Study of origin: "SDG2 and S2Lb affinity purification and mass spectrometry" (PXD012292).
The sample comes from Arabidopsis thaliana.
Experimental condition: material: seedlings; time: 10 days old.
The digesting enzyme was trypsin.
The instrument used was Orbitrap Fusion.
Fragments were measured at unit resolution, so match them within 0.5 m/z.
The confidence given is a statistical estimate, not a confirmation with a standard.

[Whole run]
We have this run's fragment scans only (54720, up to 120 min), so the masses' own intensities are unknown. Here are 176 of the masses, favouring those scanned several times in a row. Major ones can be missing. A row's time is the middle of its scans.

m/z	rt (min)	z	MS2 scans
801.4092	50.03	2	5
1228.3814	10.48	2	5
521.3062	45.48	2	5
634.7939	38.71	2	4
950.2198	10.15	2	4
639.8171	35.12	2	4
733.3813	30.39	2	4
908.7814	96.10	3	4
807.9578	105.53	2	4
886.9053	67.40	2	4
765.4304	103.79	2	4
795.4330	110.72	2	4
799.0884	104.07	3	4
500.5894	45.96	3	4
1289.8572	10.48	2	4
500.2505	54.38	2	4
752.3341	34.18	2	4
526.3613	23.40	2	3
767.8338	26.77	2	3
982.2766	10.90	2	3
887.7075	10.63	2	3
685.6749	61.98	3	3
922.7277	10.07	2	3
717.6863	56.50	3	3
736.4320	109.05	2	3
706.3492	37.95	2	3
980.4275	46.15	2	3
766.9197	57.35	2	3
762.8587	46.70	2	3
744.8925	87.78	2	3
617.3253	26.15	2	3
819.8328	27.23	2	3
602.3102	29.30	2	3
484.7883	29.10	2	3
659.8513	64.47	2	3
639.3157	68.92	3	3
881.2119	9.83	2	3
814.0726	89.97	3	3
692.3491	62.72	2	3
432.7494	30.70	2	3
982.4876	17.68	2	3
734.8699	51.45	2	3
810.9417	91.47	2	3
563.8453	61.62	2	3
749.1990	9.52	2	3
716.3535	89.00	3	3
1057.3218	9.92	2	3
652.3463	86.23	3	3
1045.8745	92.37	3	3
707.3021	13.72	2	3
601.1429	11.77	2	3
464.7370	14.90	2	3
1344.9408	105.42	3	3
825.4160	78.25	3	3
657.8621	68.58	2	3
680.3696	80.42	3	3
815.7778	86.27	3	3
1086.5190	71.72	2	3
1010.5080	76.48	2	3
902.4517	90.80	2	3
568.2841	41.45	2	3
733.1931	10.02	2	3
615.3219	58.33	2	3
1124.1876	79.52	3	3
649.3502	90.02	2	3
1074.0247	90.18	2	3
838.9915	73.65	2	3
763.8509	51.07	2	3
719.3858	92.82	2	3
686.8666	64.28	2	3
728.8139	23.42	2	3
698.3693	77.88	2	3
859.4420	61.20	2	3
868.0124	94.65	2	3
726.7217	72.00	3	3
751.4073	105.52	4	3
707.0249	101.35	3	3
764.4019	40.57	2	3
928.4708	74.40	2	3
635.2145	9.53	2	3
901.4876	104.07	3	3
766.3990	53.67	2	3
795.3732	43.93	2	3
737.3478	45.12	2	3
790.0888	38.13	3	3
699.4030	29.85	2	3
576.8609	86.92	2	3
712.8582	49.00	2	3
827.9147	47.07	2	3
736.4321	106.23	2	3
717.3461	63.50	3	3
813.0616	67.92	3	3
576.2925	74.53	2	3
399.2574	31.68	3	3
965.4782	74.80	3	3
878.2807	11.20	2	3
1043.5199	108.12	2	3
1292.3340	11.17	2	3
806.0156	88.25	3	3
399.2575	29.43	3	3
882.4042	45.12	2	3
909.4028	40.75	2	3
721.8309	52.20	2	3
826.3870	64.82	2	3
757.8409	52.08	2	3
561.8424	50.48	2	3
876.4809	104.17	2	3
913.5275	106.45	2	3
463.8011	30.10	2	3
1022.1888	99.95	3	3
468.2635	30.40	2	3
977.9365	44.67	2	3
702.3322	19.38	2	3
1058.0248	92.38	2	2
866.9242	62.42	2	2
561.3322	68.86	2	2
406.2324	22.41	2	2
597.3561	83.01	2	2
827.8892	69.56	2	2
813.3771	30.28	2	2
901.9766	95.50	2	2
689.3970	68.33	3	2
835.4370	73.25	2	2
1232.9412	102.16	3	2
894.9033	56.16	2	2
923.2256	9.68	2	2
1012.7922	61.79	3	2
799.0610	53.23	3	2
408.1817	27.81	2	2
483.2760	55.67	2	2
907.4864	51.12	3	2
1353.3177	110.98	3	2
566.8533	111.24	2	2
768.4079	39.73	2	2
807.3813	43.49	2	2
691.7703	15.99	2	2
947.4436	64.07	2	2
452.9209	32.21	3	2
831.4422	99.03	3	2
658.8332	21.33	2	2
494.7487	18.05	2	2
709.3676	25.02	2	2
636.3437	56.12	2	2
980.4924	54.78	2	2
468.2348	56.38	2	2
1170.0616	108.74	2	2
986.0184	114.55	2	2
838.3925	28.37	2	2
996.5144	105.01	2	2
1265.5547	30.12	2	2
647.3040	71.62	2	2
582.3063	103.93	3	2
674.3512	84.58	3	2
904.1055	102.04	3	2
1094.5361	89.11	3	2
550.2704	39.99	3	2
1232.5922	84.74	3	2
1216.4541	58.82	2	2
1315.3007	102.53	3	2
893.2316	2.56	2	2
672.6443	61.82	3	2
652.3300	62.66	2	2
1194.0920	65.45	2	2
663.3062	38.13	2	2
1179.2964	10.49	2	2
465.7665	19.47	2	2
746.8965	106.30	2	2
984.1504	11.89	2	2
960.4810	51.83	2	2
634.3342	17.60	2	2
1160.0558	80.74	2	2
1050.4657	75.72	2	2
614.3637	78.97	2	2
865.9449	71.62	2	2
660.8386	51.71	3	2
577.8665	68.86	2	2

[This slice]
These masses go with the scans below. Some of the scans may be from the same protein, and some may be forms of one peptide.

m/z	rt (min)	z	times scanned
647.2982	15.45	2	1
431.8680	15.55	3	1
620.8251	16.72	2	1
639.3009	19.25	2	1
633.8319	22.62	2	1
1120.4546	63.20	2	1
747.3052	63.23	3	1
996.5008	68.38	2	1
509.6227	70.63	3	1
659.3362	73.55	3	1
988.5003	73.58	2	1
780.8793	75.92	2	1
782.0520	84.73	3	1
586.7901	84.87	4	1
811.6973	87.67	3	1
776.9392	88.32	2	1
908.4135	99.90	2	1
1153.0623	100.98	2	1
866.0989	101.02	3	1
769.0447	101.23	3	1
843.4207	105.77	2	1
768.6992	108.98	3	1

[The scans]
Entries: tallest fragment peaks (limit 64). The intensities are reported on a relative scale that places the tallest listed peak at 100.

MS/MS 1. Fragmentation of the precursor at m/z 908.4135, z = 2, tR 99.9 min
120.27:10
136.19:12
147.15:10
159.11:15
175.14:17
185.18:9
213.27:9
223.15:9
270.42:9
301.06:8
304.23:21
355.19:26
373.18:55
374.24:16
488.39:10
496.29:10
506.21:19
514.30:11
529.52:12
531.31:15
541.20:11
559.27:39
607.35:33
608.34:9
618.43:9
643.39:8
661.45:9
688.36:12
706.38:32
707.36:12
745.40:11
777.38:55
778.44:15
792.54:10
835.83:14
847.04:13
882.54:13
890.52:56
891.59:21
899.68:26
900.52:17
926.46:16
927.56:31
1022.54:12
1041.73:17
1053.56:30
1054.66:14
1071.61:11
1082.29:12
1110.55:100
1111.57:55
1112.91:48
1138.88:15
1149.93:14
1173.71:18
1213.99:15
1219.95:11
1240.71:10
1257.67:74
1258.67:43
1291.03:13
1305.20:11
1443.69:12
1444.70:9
Peak identities:
- y1 +R, 175.14
- y2 +E, 304.23
- y4 +SD, 506.21
- y5 +T, 607.35
- y7 +AV, 777.38
- y8 +I, 890.52
- y9 +Y, 1053.56
- y10 +G, 1110.55
- y11 +F, 1257.67
- y12 +W, 1443.69
- b3 +(ac)-ESN, 373.18
- b4 +W, 559.27
- b7 +FGY, 926.46
- b3-H2O, 355.19
- b4-H2O, 541.20
- b6-H2O, 745.40
- b8-NH3, 1022.54
- a4, 531.31
- b5-H2O or y6-H2O, 688.36
- y6 or b5, 706.38
- precursor-H2O++, 899.68
- imm(F), 120.27
- imm(Y), 136.19
- imm(W), 159.11
- b3 iso1, 374.24
- y5 iso1, 608.34
- y7 iso1, 778.44
- y8 iso1, 891.59
- y9 iso1, 1054.66
- y10 iso1, 1111.57
- y11 iso1, 1258.67
- y12 iso1, 1444.70
Best match: (ac)-ESNWFGYIAVTSDER, 0.85
From: Phospholipase A1-IIdelta (At2g42690, Q9SJI7)

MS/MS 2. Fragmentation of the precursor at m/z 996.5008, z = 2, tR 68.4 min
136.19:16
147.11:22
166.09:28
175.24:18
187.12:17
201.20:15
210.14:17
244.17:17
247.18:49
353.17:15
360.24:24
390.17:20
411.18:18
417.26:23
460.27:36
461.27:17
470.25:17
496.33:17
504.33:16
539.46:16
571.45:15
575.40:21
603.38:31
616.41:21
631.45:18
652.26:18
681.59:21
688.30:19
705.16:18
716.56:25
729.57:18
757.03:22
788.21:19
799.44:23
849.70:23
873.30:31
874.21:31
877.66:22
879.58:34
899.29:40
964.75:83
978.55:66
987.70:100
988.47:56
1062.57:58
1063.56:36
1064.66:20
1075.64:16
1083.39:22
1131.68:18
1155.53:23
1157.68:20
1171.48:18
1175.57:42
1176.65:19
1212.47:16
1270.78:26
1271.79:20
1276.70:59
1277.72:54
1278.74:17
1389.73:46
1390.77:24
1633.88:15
Peak identities:
- y1 +K, 147.11
- y4 +PES, 460.27
- y8, 899.29
- y9 +Y, 1062.57
- y10 +I, 1175.57
- y11 +T, 1276.70
- y12 +L, 1389.73
- y15++ +LGW, 873.30
- b2 +VM(ox), 247.18
- b3 +L, 360.24
- b4 +G, 417.26
- b5 +W, 603.38
- b6 +L, 716.56
- y10-H2O, 1157.68
- b7-H2O, 799.44
- b9-H2O, 1075.64
- a5, 575.40
- precursor-H2O++, 987.70
- imm(Y), 136.19
- y9 iso1, 1063.56
- y11 iso1, 1277.72
- y12 iso1, 1390.77
Best match: VM(ox)LGWLTIYTSNHPESK, 0.99
From: Phospholipase A1-IIdelta (At2g42690, Q9SJI7)

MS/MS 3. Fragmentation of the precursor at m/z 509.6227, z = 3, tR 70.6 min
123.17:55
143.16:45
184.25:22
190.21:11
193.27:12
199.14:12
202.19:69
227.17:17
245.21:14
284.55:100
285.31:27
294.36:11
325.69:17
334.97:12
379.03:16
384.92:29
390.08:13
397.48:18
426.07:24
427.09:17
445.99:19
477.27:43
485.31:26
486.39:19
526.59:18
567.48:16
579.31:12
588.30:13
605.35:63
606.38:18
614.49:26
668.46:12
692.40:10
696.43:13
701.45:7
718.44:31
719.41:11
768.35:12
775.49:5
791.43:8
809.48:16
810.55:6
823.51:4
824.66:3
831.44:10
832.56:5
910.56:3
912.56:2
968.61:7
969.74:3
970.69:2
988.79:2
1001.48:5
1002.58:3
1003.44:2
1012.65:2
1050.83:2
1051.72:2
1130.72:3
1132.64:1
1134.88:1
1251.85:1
Peak identities:
- y4, 477.27
- y5 +Q, 605.35
- y6 +L, 718.44
- y7 +L, 831.44
- y9 +GL, 1001.48
- y10 +E, 1130.72
- y11++ +P, 614.49
- b4++, 199.14
- b7 +EGL, 696.43
- b8 +L, 809.48
- y2-NH3, 245.21
- y5-NH3, 588.30
- y6-NH3, 701.45
- b8-H2O, 791.43
- y5 iso1, 606.38
- y6 iso1, 719.41
- b8 iso1, 810.55
- y7 iso1, 832.56
- y9 iso1, 1002.58
Best match: VSLPEGLLLQSQSR, 0.99
From: Phospholipase A1-IIdelta (At2g42690, Q9SJI7)

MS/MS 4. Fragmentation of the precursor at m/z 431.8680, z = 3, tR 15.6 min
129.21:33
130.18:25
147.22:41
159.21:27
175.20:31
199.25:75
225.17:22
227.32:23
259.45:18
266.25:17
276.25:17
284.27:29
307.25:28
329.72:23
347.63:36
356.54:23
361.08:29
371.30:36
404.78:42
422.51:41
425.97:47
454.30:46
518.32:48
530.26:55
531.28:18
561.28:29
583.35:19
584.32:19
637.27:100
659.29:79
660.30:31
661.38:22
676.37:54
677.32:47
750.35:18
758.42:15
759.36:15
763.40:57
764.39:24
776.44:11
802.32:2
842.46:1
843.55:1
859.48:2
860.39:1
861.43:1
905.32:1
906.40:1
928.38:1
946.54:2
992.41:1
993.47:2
Peak identities:
- y1 +K, 147.22
- y2 +H, 284.27
- y3 +S, 371.30
- y4 +M(ox), 518.32
- y7 +DEV, 861.43
- b6, 776.44
- y1-H2O, 129.21
- y2-H2O, 266.25
- b6-H2O, 758.42
- b6-NH3, 759.36
- precursor-H2O+++, 425.97
Best match: EFRDEVM(ox)SHK, 0.99
From: Phospholipase A1-IIdelta (At2g42690, Q9SJI7)

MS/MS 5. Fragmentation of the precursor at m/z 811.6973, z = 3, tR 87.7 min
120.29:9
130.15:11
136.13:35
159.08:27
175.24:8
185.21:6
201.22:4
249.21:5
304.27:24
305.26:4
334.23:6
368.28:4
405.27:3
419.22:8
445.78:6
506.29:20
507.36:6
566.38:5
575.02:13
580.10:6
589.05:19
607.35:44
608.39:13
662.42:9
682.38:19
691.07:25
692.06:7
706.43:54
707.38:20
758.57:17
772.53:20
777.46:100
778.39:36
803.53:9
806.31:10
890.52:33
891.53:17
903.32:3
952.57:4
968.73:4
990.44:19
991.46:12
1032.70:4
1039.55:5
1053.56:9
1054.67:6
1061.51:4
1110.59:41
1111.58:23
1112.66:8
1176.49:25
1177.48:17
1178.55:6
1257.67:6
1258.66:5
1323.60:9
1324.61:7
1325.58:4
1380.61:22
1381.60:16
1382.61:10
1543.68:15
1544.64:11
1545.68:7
Compared with scan 1, this peptide measures about 617.26 Da heavier. The peaks in common include that scan's y2, y4, y5, y7, y8, y9, y10 and y11. Shifted by that mass: scan 1's b3 to 990.44 (b8 here), b4 to 1176.49 (b9 here), b7 to 1543.68 (b12 here).
Peak identities:
- y1 +R, 175.24
- y2 +E, 304.27
- y3 +D, 419.22
- y4 +S, 506.29
- y5 +T, 607.35
- y6 +V, 706.43
- y7 +A, 777.46
- y8 +I, 890.52
- y8++, 445.78
- y9 +Y, 1053.56
- y10 +G, 1110.59
- y11 +F, 1257.67
- b8, 990.44
- b9 +W, 1176.49
- b9++, 589.05
- b10 +F, 1323.60
- b10++, 662.42
- b11 +G, 1380.61
- b11++, 691.07
- b12 +Y, 1543.68
- b12++, 772.53
- b2-H2O, 185.21
- imm(F), 120.29
- imm(Y), 136.13
- imm(W), 159.08
- y4 iso1, 507.36
- y5 iso1, 608.39
- y6 iso1, 707.38
- y7 iso1, 778.39
- y8 iso1, 891.53
- b8 iso1, 991.46
- y9 iso1, 1054.67
- y10 iso1, 1111.58
- b9 iso1, 1177.48
- y11 iso1, 1258.66
- b10 iso1, 1324.61
- b11 iso1, 1381.60
- b12 iso1, 1544.64
Best match: DSWDRESNWFGYIAVTSDER, 0.99
From: Phospholipase A1-IIdelta (At2g42690, Q9SJI7)

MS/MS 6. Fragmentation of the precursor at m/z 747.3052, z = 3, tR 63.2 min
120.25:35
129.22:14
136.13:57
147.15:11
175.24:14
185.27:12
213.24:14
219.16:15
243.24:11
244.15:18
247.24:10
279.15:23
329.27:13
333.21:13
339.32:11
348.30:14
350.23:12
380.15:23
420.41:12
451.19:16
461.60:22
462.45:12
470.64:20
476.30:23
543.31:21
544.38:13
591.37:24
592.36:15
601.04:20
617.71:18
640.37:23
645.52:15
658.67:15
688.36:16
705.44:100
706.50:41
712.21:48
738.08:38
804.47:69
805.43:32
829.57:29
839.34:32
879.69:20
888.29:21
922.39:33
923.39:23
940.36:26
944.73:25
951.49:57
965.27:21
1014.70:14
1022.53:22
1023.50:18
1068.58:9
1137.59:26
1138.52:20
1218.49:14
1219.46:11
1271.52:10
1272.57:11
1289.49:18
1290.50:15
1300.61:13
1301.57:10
Peak identities:
- y1 +K, 147.15
- y3 +NS, 348.30
- y4 +Q, 476.30
- y5 +D, 591.37
- y6 +N, 705.44
- y7 +V, 804.47
- y8 +F, 951.49
- y9 +A, 1022.53
- y10 +D, 1137.59
- y11 +Y, 1300.61
- b3 +C(cam)GD, 333.21
- b5 +FC(cam), 640.37
- b7 +QA, 839.34
- b8 +T, 940.36
- b10 +YD, 1218.49
- b11 +A, 1289.49
- b11++, 645.52
- y6-NH3, 688.36
- b8-H2O, 922.39
- b9-H2O++, 543.31
- b11-H2O, 1271.52
- imm(F), 120.25
- imm(Y), 136.13
- y6 iso1, 706.50
- y7 iso1, 805.43
- y9 iso1, 1023.50
- y10 iso1, 1138.52
- b10 iso1, 1219.46
- b11 iso1, 1290.50
- y11 iso1, 1301.57
Best match: C(cam)GDFC(cam)QATYDAFVNDQNSK, 0.99
From: Phospholipase A1-IIdelta (At2g42690, Q9SJI7)

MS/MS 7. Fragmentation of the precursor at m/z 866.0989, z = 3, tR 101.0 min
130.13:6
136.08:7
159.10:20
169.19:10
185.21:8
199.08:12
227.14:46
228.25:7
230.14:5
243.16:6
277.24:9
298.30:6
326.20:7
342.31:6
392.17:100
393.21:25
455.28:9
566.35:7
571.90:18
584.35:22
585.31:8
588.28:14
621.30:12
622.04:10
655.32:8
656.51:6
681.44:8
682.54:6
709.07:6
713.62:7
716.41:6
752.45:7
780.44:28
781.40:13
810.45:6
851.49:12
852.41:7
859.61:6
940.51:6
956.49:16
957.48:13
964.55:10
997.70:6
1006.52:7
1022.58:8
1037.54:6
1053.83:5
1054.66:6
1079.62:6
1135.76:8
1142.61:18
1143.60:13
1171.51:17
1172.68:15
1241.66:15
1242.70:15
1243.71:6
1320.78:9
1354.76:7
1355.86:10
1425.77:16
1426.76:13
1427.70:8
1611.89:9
Peak identities:
- y3 +PEF, 392.17
- y5 +PV, 588.28
- y10, 1171.51
- y11 +A, 1242.70
- b6, 655.32
- b9 +DGE, 956.49
- b10 +W, 1142.61
- b10++, 571.90
- b11 +V, 1241.66
- b11++, 621.30
- b12 +L, 1354.76
- b13 +A, 1425.77
- b13++, 713.62
- b17++, 940.51
- b19++ +EP, 1053.83
- y2-H2O, 277.24
- b7-H2O, 752.45
- b8-NH3, 810.45
- imm(W), 159.10
- y3 iso1, 393.21
- b10 iso1, 1143.60
- y10 iso1, 1172.68
- y11 iso1, 1243.71
- b13 iso1, 1426.76
Best match: GLIKNEDGEWVLAPVEEEPVPEF, 0.90
From: Phospholipase A1-IIdelta (At2g42690, Q9SJI7)

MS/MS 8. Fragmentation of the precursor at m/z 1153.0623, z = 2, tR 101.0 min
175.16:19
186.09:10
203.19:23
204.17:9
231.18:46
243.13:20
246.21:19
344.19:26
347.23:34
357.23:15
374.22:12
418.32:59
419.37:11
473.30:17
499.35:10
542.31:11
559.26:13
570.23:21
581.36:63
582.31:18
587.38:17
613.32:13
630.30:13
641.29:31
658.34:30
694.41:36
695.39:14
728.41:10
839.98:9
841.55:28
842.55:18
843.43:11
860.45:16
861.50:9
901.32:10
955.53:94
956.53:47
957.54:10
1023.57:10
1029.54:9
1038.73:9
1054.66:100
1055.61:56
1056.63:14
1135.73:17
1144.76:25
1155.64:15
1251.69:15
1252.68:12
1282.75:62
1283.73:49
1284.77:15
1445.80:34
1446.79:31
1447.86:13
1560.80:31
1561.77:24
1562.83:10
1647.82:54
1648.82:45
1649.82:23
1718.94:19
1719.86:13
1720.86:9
Peak identities:
- y1 +R, 175.16
- y2 +A, 246.21
- y3 +T, 347.23
- y4 +A, 418.32
- y5 +Y, 581.36
- y6 +L, 694.41
- y7 +F, 841.55
- y8 +N, 955.53
- y9 +V, 1054.66
- y11 +EV, 1282.75
- y12 +Y, 1445.80
- y13 +D, 1560.80
- y14 +S, 1647.82
- y15 +A, 1718.94
- b2 +VM, 231.18
- b3 +L, 344.19
- b4 +E, 473.30
- b5 +N, 587.38
- b6 +A, 658.34
- b8 +SD, 860.45
- b9 +Y, 1023.57
- b11 +EV, 1251.69
- y10-H2O, 1135.73
- b5-NH3, 570.23
- b6-NH3, 641.29
- b7-NH3, 728.41
- a2, 203.19
- a5, 559.26
- a6, 630.30
- y4 iso1, 419.37
- y5 iso1, 582.31
- y6 iso1, 695.39
- y7 iso1, 842.55
- b8 iso1, 861.50
- y8 iso1, 956.53
- y9 iso1, 1055.61
- b11 iso1, 1252.68
- y11 iso1, 1283.73
- y12 iso1, 1446.79
- y13 iso1, 1561.77
- y14 iso1, 1648.82
- y15 iso1, 1719.86
Best match: VMLENASDYEVVNFLYATAR, 0.99
From: Phospholipase A1-IIdelta (At2g42690, Q9SJI7)

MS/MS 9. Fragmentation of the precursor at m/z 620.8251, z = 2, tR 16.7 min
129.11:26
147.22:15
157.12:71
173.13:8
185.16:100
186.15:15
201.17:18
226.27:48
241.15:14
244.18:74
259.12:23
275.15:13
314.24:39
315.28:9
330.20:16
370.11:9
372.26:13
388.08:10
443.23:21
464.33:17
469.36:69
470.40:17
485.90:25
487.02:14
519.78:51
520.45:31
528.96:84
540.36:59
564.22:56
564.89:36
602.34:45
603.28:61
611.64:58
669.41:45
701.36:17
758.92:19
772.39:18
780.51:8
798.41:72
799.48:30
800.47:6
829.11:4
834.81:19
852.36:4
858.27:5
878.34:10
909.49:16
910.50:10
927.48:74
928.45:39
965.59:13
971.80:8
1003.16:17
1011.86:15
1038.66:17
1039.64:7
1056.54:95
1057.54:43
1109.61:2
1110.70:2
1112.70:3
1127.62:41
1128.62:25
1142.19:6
Peak identities:
- y1 +K, 147.22
- y2 +P, 244.18
- y3 +K, 372.26
- y4 +P, 469.36
- y5 +A, 540.36
- y6 +E, 669.41
- y7 +E, 798.41
- y8 +E, 927.48
- y8++, 464.33
- y9 +E, 1056.54
- y9++, 528.96
- y10 +A, 1127.62
- y10++, 564.22
- b2 +LA, 185.16
- b3 +E, 314.24
- b4 +E, 443.23
- b6 +EE, 701.36
- b7 +A, 772.39
- y1-H2O, 129.11
- y2-H2O, 226.27
- y7-H2O, 780.51
- y8-H2O, 909.49
- y10-H2O, 1109.61
- b8-NH3, 852.36
- a2, 157.12
- precursor-H2O++, 611.64
- y4 iso1, 470.40
- y7 iso1, 799.48
- y8 iso1, 928.45
- y9 iso1, 1057.54
- y10 iso1, 1128.62
Best match: LAEEEEAPKPK, 0.99
From: Probable elongation factor 1-gamma 1 (At1g09640, O04487)

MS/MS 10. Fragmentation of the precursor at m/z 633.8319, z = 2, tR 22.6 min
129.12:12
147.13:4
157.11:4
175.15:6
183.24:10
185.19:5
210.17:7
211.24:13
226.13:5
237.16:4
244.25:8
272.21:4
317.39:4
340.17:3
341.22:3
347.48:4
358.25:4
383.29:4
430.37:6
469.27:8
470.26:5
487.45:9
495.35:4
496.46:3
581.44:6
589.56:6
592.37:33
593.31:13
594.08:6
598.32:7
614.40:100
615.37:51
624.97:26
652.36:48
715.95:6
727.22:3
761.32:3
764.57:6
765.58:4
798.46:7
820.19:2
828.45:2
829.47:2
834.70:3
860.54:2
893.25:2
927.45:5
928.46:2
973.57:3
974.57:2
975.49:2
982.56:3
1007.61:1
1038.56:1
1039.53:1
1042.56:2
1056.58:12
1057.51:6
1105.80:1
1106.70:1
Relative to scan 9, this peptide measures about 26.01 Da heavier. The peaks in common include that scan's y1, y2, y8 and y9. Shifted by that mass: scan 9's b2 to 211.24, b3 to 340.17, b6 to 727.22.
Peak identities:
- y1 +K, 147.13
- y2 +P, 244.25
- y8, 927.45
- y9 +E, 1056.58
- b2 +(+26)-LA, 211.24
- b3 +E, 340.17
- b5 +EE, 598.32
- b6 +E, 727.22
- y1-H2O, 129.12
- y2-H2O, 226.13
- y6-NH3, 652.36
- y9-H2O, 1038.56
- a2, 183.24
- precursor-H2O++, 624.97
- y8 iso1, 928.46
- y9 iso1, 1057.51
Best match: (+26)-LAEEEEAPKPK, 0.80
From: Probable elongation factor 1-gamma 1 (At1g09640, O04487), if the peptide is right

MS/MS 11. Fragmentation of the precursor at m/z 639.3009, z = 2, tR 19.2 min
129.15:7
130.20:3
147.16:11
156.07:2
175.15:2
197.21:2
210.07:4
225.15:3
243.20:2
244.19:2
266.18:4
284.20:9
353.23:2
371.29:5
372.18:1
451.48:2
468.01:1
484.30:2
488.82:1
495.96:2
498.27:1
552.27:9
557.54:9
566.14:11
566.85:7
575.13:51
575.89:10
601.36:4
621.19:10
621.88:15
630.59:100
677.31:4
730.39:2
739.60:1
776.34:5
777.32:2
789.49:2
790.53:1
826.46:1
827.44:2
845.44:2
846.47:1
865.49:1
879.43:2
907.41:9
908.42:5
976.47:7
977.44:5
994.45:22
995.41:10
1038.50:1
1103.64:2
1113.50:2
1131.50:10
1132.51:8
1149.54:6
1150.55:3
Against scan 4, the neutral mass is about 15.99 Da lighter. The peaks in common include that scan's b6, y1, y2 and y3. Shifted by that mass: scan 4's y7 to 845.44.
Peak identities:
- y1 +K, 147.16
- y2 +H, 284.20
- y3 +S, 371.29
- y5 +VM, 601.36
- y6 +E, 730.39
- y7 +D, 845.44
- y9++ +FR, 575.13
- b5, 677.31
- b6 +V, 776.34
- b7 +M, 907.41
- b8 +S, 994.45
- b9 +H, 1131.50
- y1-H2O, 129.15
- y2-H2O, 266.18
- y3-H2O, 353.23
- b8-H2O, 976.47
- b9-H2O, 1113.50
- a7, 879.43
- precursor-H2O++, 630.59
- y3 iso1, 372.18
- b6 iso1, 777.32
- y7 iso1, 846.47
- b7 iso1, 908.42
- b8 iso1, 995.41
- b9 iso1, 1132.51
Best match: EFRDEVMSHK, 0.99
From: Phospholipase A1-IIdelta (At2g42690, Q9SJI7)

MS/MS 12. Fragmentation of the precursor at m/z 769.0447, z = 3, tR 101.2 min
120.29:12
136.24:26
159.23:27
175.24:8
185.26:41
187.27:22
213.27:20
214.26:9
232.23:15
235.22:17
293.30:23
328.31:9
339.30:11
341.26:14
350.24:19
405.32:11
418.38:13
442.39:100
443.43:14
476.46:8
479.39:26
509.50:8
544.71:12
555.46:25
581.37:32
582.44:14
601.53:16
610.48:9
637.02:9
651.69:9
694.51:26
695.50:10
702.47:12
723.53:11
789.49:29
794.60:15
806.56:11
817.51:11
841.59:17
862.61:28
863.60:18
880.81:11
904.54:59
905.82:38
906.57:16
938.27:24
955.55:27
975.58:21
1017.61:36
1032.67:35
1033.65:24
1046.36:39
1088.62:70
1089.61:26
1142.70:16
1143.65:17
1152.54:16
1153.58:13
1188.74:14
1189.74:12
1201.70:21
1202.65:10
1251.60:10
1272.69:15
The same neutral mass as scan 8, in a different charge state and at about the same time. Recurring here: scan 8's b11, y1, y4, y5, y6, y7 and y8.
Peak identities:
- y1 +R, 175.24
- y4 +ATA, 418.38
- y5 +Y, 581.37
- y6 +L, 694.51
- y7 +F, 841.59
- y8 +N, 955.55
- y12++, 723.53
- b10, 1152.54
- b11 +V, 1251.60
- b14++ +VNF, 806.56
- imm(F), 120.29
- imm(Y), 136.24
- y5 iso1, 582.44
- y6 iso1, 695.50
Best match: VMLENASDYEVVNFLYATAR, 0.90
From: Phospholipase A1-IIdelta (At2g42690, Q9SJI7)

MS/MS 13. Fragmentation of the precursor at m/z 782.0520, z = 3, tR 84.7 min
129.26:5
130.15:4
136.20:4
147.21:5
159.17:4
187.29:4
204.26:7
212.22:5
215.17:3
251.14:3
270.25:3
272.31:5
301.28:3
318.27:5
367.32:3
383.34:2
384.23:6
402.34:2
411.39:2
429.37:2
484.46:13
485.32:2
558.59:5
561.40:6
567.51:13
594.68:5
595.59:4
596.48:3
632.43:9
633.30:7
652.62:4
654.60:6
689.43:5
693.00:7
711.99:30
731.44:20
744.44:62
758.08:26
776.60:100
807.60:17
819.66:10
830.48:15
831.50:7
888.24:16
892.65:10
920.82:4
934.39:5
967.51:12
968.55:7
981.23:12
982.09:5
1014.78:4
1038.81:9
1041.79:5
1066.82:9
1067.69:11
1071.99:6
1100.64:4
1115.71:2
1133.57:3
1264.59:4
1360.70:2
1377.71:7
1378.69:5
Peak identities:
- y1 +K, 147.21
- y2 +G, 204.26
- y3 +N, 318.27
- y5 +GW, 561.40
- y6 +A, 632.43
- y7 +V, 731.44
- y8 +V, 830.48
- y9 +H, 967.51
- y9++, 484.46
- y15++, 819.66
- y16++ +H, 888.24
- y17++ +W, 981.23
- y18++ +D, 1038.81
- y19++ +G, 1066.82
- y19+++, 711.99
- y20+++ +P, 744.44
- b2 +NP, 212.22
- b4 +GD, 384.23
- b7++ +WHN, 411.39
- b8 +L, 934.39
- b10 +QA, 1133.57
- b10++, 567.51
- b11 +M, 1264.59
- b12 +L, 1377.71
- b13++ +H, 758.08
- b14++ +V, 807.60
- b16++ +VA, 892.65
- y1-H2O, 129.26
- y3-NH3, 301.28
- b3-H2O, 251.14
- b12-NH3, 1360.70
- imm(W), 159.17
- y8 iso1, 831.50
- y9 iso1, 968.55
- b12 iso1, 1378.69
Best match: NPGDWHNLQAMLHVVAGWNGK, 0.99
From: Phospholipase A1-IIdelta (At2g42690, Q9SJI7)

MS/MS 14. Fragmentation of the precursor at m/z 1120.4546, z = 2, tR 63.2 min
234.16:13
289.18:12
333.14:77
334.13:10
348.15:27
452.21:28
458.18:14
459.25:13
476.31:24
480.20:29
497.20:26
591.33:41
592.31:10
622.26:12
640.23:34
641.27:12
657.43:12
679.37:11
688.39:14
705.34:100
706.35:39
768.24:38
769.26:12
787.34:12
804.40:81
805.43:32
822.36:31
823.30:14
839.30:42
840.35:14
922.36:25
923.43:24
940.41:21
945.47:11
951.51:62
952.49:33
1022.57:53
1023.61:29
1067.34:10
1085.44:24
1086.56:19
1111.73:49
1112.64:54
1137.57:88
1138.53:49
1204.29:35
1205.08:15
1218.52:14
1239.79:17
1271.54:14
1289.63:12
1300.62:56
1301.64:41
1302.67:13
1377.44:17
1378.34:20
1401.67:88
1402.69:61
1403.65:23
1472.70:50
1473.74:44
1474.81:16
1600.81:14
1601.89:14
The same neutral mass as scan 6, at another charge and at about the same time. The peaks in common include that scan's y4, y5, y6, y7, y8, y9, y10 and y11.
Peak identities:
- y2 +SK, 234.16
- y3 +N, 348.15
- y4 +Q, 476.31
- y5 +D, 591.33
- y6 +N, 705.34
- y7 +V, 804.40
- y8 +F, 951.51
- y9 +A, 1022.57
- y10 +D, 1137.57
- y11 +Y, 1300.62
- y12 +T, 1401.67
- y13 +A, 1472.70
- y14 +Q, 1600.81
- b3 +C(cam)GD, 333.14
- b4 +F, 480.20
- b5 +C(cam), 640.23
- b6 +Q, 768.24
- b7 +A, 839.30
- b8 +T, 940.41
- b10 +YD, 1218.52
- b11 +A, 1289.63
- y6-NH3, 688.39
- y7-NH3, 787.34
- y16-H2O++, 945.47
- b5-H2O, 622.26
- b7-NH3, 822.36
- b8-H2O, 922.36
- b9-H2O, 1085.44
- b11-H2O, 1271.54
- a4, 452.21
- precursor-H2O++, 1111.73
- y5 iso1, 592.31
- b5 iso1, 641.27
- y6 iso1, 706.35
- b6 iso1, 769.26
- y7 iso1, 805.43
- b7-NH3 iso1, 823.30
- b7 iso1, 840.35
- y8 iso1, 952.49
- y9 iso1, 1023.61
- b9-H2O iso1, 1086.56
- y10 iso1, 1138.53
- y11 iso1, 1301.64
- y12 iso1, 1402.69
- y13 iso1, 1473.74
- y14 iso1, 1601.89
Best match: C(cam)GDFC(cam)QATYDAFVNDQNSK, 0.99
From: Phospholipase A1-IIdelta (At2g42690, Q9SJI7)

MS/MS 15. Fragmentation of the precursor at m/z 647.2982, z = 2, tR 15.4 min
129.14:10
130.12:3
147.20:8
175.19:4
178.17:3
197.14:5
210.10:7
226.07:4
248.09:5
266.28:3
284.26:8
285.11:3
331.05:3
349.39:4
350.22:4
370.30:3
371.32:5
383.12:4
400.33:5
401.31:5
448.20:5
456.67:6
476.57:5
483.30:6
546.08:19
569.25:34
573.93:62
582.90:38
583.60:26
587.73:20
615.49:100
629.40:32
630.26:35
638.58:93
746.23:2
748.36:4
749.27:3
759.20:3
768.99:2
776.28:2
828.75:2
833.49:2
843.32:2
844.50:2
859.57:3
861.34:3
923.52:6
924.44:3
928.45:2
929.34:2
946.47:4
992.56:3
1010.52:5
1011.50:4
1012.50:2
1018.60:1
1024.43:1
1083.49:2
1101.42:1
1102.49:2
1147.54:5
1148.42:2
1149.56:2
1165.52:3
Same neutral mass as scan 4, in a different charge state and at about the same time. Shared peaks include scan 4's y1, y2 and y3.
Peak identities:
- y1 +K, 147.20
- y2 +H, 284.26
- y3 +S, 371.32
- y9++, 582.90
- b7, 923.52
- b8 +S, 1010.52
- b9 +H, 1147.54
- y1-H2O, 129.14
- y2-H2O, 266.28
- y9-H2O++, 573.93
- b8-H2O, 992.56
- precursor-H2O++, 638.58
- b7 iso1, 924.44
- b8 iso1, 1011.50
- b9 iso1, 1148.42
Best match: EFRDEVM(ox)SHK, 0.99
From: Phospholipase A1-IIdelta (At2g42690, Q9SJI7)

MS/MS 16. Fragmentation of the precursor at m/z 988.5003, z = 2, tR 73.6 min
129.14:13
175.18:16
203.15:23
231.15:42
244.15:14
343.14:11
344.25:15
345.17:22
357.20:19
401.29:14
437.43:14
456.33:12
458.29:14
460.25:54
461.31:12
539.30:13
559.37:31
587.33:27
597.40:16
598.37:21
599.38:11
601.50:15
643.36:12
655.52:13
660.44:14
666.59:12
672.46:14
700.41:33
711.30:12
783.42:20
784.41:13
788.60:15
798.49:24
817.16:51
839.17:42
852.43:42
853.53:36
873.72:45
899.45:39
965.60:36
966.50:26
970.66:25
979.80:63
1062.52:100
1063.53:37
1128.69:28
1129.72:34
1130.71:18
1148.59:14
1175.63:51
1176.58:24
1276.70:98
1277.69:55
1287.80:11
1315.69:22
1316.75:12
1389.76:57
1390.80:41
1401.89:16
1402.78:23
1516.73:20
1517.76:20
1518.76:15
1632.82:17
Against scan 2, the neutral mass is about 16.00 Da lighter. Recurring here: that scan's y4, y8, y9, y10, y11, y12 and y15++. Shifted by that mass: scan 2's b2 to 231.15, b3 to 344.25, b4 to 401.29, b5 to 587.33, b6 to 700.41.
Peak identities:
- y4, 460.25
- y5 +H, 597.40
- y6 +N, 711.30
- y7 +S, 798.49
- y8 +T, 899.45
- y9 +Y, 1062.52
- y10 +I, 1175.63
- y11 +T, 1276.70
- y12 +L, 1389.76
- y13++ +W, 788.60
- y14 +G, 1632.82
- y14++, 817.16
- y15++ +L, 873.72
- b2 +VM, 231.15
- b3 +L, 344.25
- b4 +G, 401.29
- b5 +W, 587.33
- b6 +L, 700.41
- b13, 1516.73
- y1-H2O, 129.14
- y3-H2O, 345.17
- b7-H2O, 783.42
- a2, 203.15
- a5, 559.37
- a6, 672.46
- precursor-H2O++, 979.80
- y4 iso1, 461.31
- y9 iso1, 1063.53
- y10 iso1, 1176.58
- y11 iso1, 1277.69
- y12 iso1, 1390.80
- b13 iso1, 1517.76
Best match: VMLGWLTIYTSNHPESK, 0.99
From: Phospholipase A1-IIdelta (At2g42690, Q9SJI7)

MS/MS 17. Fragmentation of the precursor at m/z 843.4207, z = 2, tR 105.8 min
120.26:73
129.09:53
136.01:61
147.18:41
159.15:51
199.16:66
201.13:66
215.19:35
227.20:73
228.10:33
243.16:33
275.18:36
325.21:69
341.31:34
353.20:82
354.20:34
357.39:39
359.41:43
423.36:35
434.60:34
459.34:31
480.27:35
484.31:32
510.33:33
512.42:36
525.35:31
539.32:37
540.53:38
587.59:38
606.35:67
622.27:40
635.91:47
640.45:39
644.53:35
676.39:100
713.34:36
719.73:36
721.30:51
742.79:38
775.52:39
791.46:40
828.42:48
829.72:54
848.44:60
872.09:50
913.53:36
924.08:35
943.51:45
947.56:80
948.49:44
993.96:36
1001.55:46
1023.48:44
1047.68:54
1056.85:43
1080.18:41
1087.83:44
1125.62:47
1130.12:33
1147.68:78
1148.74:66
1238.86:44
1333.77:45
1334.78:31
Peak identities:
- y1 +K, 147.18
- y5, 606.35
- y7 +NQ, 848.44
- y8 +V, 947.56
- y10 +TV, 1147.68
- y11 +W, 1333.77
- b2 +(ac)-YF, 353.20
- b3 +W, 539.32
- b4 +T, 640.45
- b4-H2O, 622.27
- a2, 325.21
- imm(F), 120.26
- imm(Y), 136.01
- imm(W), 159.15
- y8 iso1, 948.49
- y10 iso1, 1148.74
- y11 iso1, 1334.78
Best match: (ac)-YFWTVVNQPNFTK, 0.90
From: Probable elongation factor 1-gamma 1 (At1g09640, O04487)

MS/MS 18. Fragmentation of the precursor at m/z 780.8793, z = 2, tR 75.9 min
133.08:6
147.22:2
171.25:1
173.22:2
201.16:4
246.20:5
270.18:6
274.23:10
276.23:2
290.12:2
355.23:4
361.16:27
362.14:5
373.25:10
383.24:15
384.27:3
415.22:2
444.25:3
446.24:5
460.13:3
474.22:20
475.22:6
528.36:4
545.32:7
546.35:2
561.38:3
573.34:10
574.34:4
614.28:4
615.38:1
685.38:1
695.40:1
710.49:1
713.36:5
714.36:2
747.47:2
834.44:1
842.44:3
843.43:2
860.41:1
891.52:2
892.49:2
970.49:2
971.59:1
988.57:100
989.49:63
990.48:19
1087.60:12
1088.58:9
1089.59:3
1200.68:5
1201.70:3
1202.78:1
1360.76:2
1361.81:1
Peak identities:
- y1 +K, 147.22
- y2 +E, 276.23
- y4 +WV, 561.38
- y5 +W, 747.47
- y7 +GS, 891.52
- y8 +P, 988.57
- y9 +V, 1087.60
- y10 +L, 1200.68
- b2 +AE, 201.16
- b3 +C(cam), 361.16
- b4 +L, 474.22
- b5 +V, 573.34
- y8-H2O, 970.49
- a2, 173.22
- a5, 545.32
- b3 iso1, 362.14
- b4 iso1, 475.22
- b5 iso1, 574.34
- y7 iso1, 892.49
- y8 iso1, 989.49
- y9 iso1, 1088.58
- y10 iso1, 1201.70
Best match: AEC(cam)LVPGSWWVEK, 0.99
From: Phospholipase A1-IIdelta (At2g42690, Q9SJI7)

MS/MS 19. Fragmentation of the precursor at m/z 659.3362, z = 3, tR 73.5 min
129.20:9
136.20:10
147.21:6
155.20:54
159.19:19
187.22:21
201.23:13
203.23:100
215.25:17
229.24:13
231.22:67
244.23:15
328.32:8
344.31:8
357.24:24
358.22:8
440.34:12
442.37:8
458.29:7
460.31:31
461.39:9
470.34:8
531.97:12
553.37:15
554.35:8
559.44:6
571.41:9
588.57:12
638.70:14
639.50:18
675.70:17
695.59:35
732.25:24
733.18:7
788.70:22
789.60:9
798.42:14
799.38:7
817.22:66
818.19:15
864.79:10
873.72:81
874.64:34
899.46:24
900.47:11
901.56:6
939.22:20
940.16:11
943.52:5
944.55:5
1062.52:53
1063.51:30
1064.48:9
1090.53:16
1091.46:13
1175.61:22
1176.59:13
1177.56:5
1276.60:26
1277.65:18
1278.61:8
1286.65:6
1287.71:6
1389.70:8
The same neutral mass as scan 16, at another charge and at about the same time. Shared peaks include scan 16's y8, y9, y10, y11, y12, y13++, y14++ and y15++.
Peak identities:
- y1 +K, 147.21
- y4 +PES, 460.31
- y7 +SNH, 798.42
- y8 +T, 899.46
- y9 +Y, 1062.52
- y9++, 531.97
- y10 +I, 1175.61
- y10++, 588.57
- y11 +T, 1276.60
- y11++, 638.70
- y12 +L, 1389.70
- y12++, 695.59
- y13++ +W, 788.70
- y14++ +G, 817.22
- y15++ +L, 873.72
- y16++ +M, 939.22
- b2 +VM, 231.22
- b3 +L, 344.31
- b4++ +G, 201.23
- y1-H2O, 129.20
- a2, 203.23
- imm(Y), 136.20
- imm(W), 159.19
- y4 iso1, 461.39
- y7 iso1, 799.38
- y8 iso1, 900.47
- y9 iso1, 1063.51
- y10 iso1, 1176.59
- y11 iso1, 1277.65
Best match: VMLGWLTIYTSNHPESK, 0.99
From: Phospholipase A1-IIdelta (At2g42690, Q9SJI7)

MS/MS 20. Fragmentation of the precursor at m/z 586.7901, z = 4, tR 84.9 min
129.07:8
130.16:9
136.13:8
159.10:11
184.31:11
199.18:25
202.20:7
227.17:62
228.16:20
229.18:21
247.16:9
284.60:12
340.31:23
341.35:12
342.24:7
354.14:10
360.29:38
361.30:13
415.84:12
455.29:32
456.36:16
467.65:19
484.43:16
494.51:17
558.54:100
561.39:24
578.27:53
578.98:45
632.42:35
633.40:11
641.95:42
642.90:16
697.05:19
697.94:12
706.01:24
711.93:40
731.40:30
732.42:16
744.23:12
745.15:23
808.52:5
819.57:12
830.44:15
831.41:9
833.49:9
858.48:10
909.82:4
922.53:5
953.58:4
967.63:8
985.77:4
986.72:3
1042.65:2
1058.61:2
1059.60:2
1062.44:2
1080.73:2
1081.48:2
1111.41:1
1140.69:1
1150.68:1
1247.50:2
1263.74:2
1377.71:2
The same neutral mass as scan 13, in a different charge state and at about the same time. Recurring here: scan 13's y6, y7, y8, y9, y9++, y15++, y19+++ and y20+++.
Peak identities:
- y5, 561.39
- y6 +A, 632.42
- y7 +V, 731.40
- y8 +V, 830.44
- y8++, 415.84
- y9 +H, 967.63
- y9++, 484.43
- y10 +L, 1080.73
- y12++ +AM, 641.95
- y13++ +Q, 706.01
- y15++ +NL, 819.57
- y19+++, 711.93
- y20+++ +P, 744.23
- b6++, 354.14
- b8++ +NL, 467.65
- b9 +Q, 1062.44
- b12 +AML, 1377.71
- y1-H2O, 129.07
- y1-NH3, 130.16
- b10-H2O++, 558.54
- imm(W), 159.10
- y6 iso1, 633.40
- y7 iso1, 732.42
- y8 iso1, 831.41
Best match: NPGDWHNLQAMLHVVAGWNGK, 0.99
From: Phospholipase A1-IIdelta (At2g42690, Q9SJI7)

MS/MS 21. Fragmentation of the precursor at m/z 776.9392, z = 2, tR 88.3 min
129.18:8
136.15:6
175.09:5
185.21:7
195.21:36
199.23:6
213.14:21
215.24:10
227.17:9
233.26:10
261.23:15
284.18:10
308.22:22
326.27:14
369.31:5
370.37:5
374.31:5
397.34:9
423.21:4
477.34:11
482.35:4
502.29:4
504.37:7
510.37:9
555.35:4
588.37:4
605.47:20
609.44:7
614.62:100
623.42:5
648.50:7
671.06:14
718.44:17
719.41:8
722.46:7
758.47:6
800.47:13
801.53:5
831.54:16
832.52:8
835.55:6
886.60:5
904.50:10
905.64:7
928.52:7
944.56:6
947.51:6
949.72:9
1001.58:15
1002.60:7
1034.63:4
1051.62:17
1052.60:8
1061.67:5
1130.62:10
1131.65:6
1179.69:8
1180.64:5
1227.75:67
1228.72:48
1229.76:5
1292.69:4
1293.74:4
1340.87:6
Compared with scan 3, the neutral mass is about 26.02 Da heavier. Shared peaks include that scan's y4, y6, y7, y9, y10 and y11++. Shifted by that mass: scan 3's b7 to 722.46, b8 to 835.55.
Peak identities:
- y1 +R, 175.09
- y4 +SQS, 477.34
- y6 +LQ, 718.44
- y7 +L, 831.54
- y8 +L, 944.56
- y9 +G, 1001.58
- y10 +E, 1130.62
- y11 +P, 1227.75
- y11++, 614.62
- y12 +L, 1340.87
- y12++, 671.06
- b2 +(+26)-VS, 213.14
- b3 +L, 326.27
- b4 +P, 423.21
- b6 +EG, 609.44
- b7 +L, 722.46
- b8 +L, 835.55
- y5-NH3, 588.37
- b2-H2O, 195.21
- b3-H2O, 308.22
- a2, 185.21
- y5 or y11-H2O++, 605.47
- y6 iso1, 719.41
- y7 iso1, 832.52
- y9 iso1, 1002.60
- y10 iso1, 1131.65
- y11 iso1, 1228.72
Best match: (+26)-VSLPEGLLLQSQSR, 0.85
From: Phospholipase A1-IIdelta (At2g42690, Q9SJI7)

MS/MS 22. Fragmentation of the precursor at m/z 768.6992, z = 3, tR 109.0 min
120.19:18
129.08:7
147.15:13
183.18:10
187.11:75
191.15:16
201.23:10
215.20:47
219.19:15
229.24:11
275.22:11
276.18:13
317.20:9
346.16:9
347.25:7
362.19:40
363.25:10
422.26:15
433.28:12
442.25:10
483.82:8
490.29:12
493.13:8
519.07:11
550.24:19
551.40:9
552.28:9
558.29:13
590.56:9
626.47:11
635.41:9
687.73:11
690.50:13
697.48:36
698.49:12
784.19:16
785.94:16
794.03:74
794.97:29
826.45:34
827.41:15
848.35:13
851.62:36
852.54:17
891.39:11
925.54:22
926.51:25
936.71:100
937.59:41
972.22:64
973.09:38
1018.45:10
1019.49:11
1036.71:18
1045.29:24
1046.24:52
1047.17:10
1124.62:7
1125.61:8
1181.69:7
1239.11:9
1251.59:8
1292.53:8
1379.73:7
Peak identities: no ion series assigned
Best match: unassigned

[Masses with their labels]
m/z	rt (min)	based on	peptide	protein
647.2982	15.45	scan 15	EFRDEVM(ox)SHK	At2g42690
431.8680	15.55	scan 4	EFRDEVM(ox)SHK	At2g42690
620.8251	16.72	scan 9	LAEEEEAPKPK	At1g09640
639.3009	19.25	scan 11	EFRDEVMSHK	At2g42690
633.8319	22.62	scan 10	(+26)-LAEEEEAPKPK (uncertain)	At1g09640, if the peptide is right
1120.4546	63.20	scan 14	C(cam)GDFC(cam)QATYDAFVNDQNSK	At2g42690
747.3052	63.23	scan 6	C(cam)GDFC(cam)QATYDAFVNDQNSK	At2g42690
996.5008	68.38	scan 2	VM(ox)LGWLTIYTSNHPESK	At2g42690
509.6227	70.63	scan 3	VSLPEGLLLQSQSR	At2g42690
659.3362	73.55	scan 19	VMLGWLTIYTSNHPESK	At2g42690
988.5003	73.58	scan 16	VMLGWLTIYTSNHPESK	At2g42690
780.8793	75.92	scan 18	AEC(cam)LVPGSWWVEK	At2g42690
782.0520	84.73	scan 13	NPGDWHNLQAMLHVVAGWNGK	At2g42690
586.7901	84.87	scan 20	NPGDWHNLQAMLHVVAGWNGK	At2g42690
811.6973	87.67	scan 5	DSWDRESNWFGYIAVTSDER	At2g42690
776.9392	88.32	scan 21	(+26)-VSLPEGLLLQSQSR	At2g42690
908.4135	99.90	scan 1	(ac)-ESNWFGYIAVTSDER	At2g42690
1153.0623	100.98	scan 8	VMLENASDYEVVNFLYATAR	At2g42690
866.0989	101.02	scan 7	GLIKNEDGEWVLAPVEEEPVPEF	At2g42690
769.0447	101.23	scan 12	VMLENASDYEVVNFLYATAR	At2g42690
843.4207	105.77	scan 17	(ac)-YFWTVVNQPNFTK	At1g09640
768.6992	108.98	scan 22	no label	-

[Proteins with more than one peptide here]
- Scans 1, 2, 3, 4, 5, 6, 7, 8, 11, 12, 13, 14, 15, 16, 18, 19, 20 and 21: 10 peptides of Phospholipase A1-IIdelta (At2g42690, Q9SJI7). These scans cover residues 35-53, 69-122, 188-204, 276-285, 331-351, 375-387 and 390-412 of its 412 residues.
- Scans 9 and 17: 2 peptides of Probable elongation factor 1-gamma 1 (At1g09640, O04487). These scans cover residues 189-201 and 243-253 of its 414 residues. Scan 10 may belong here too.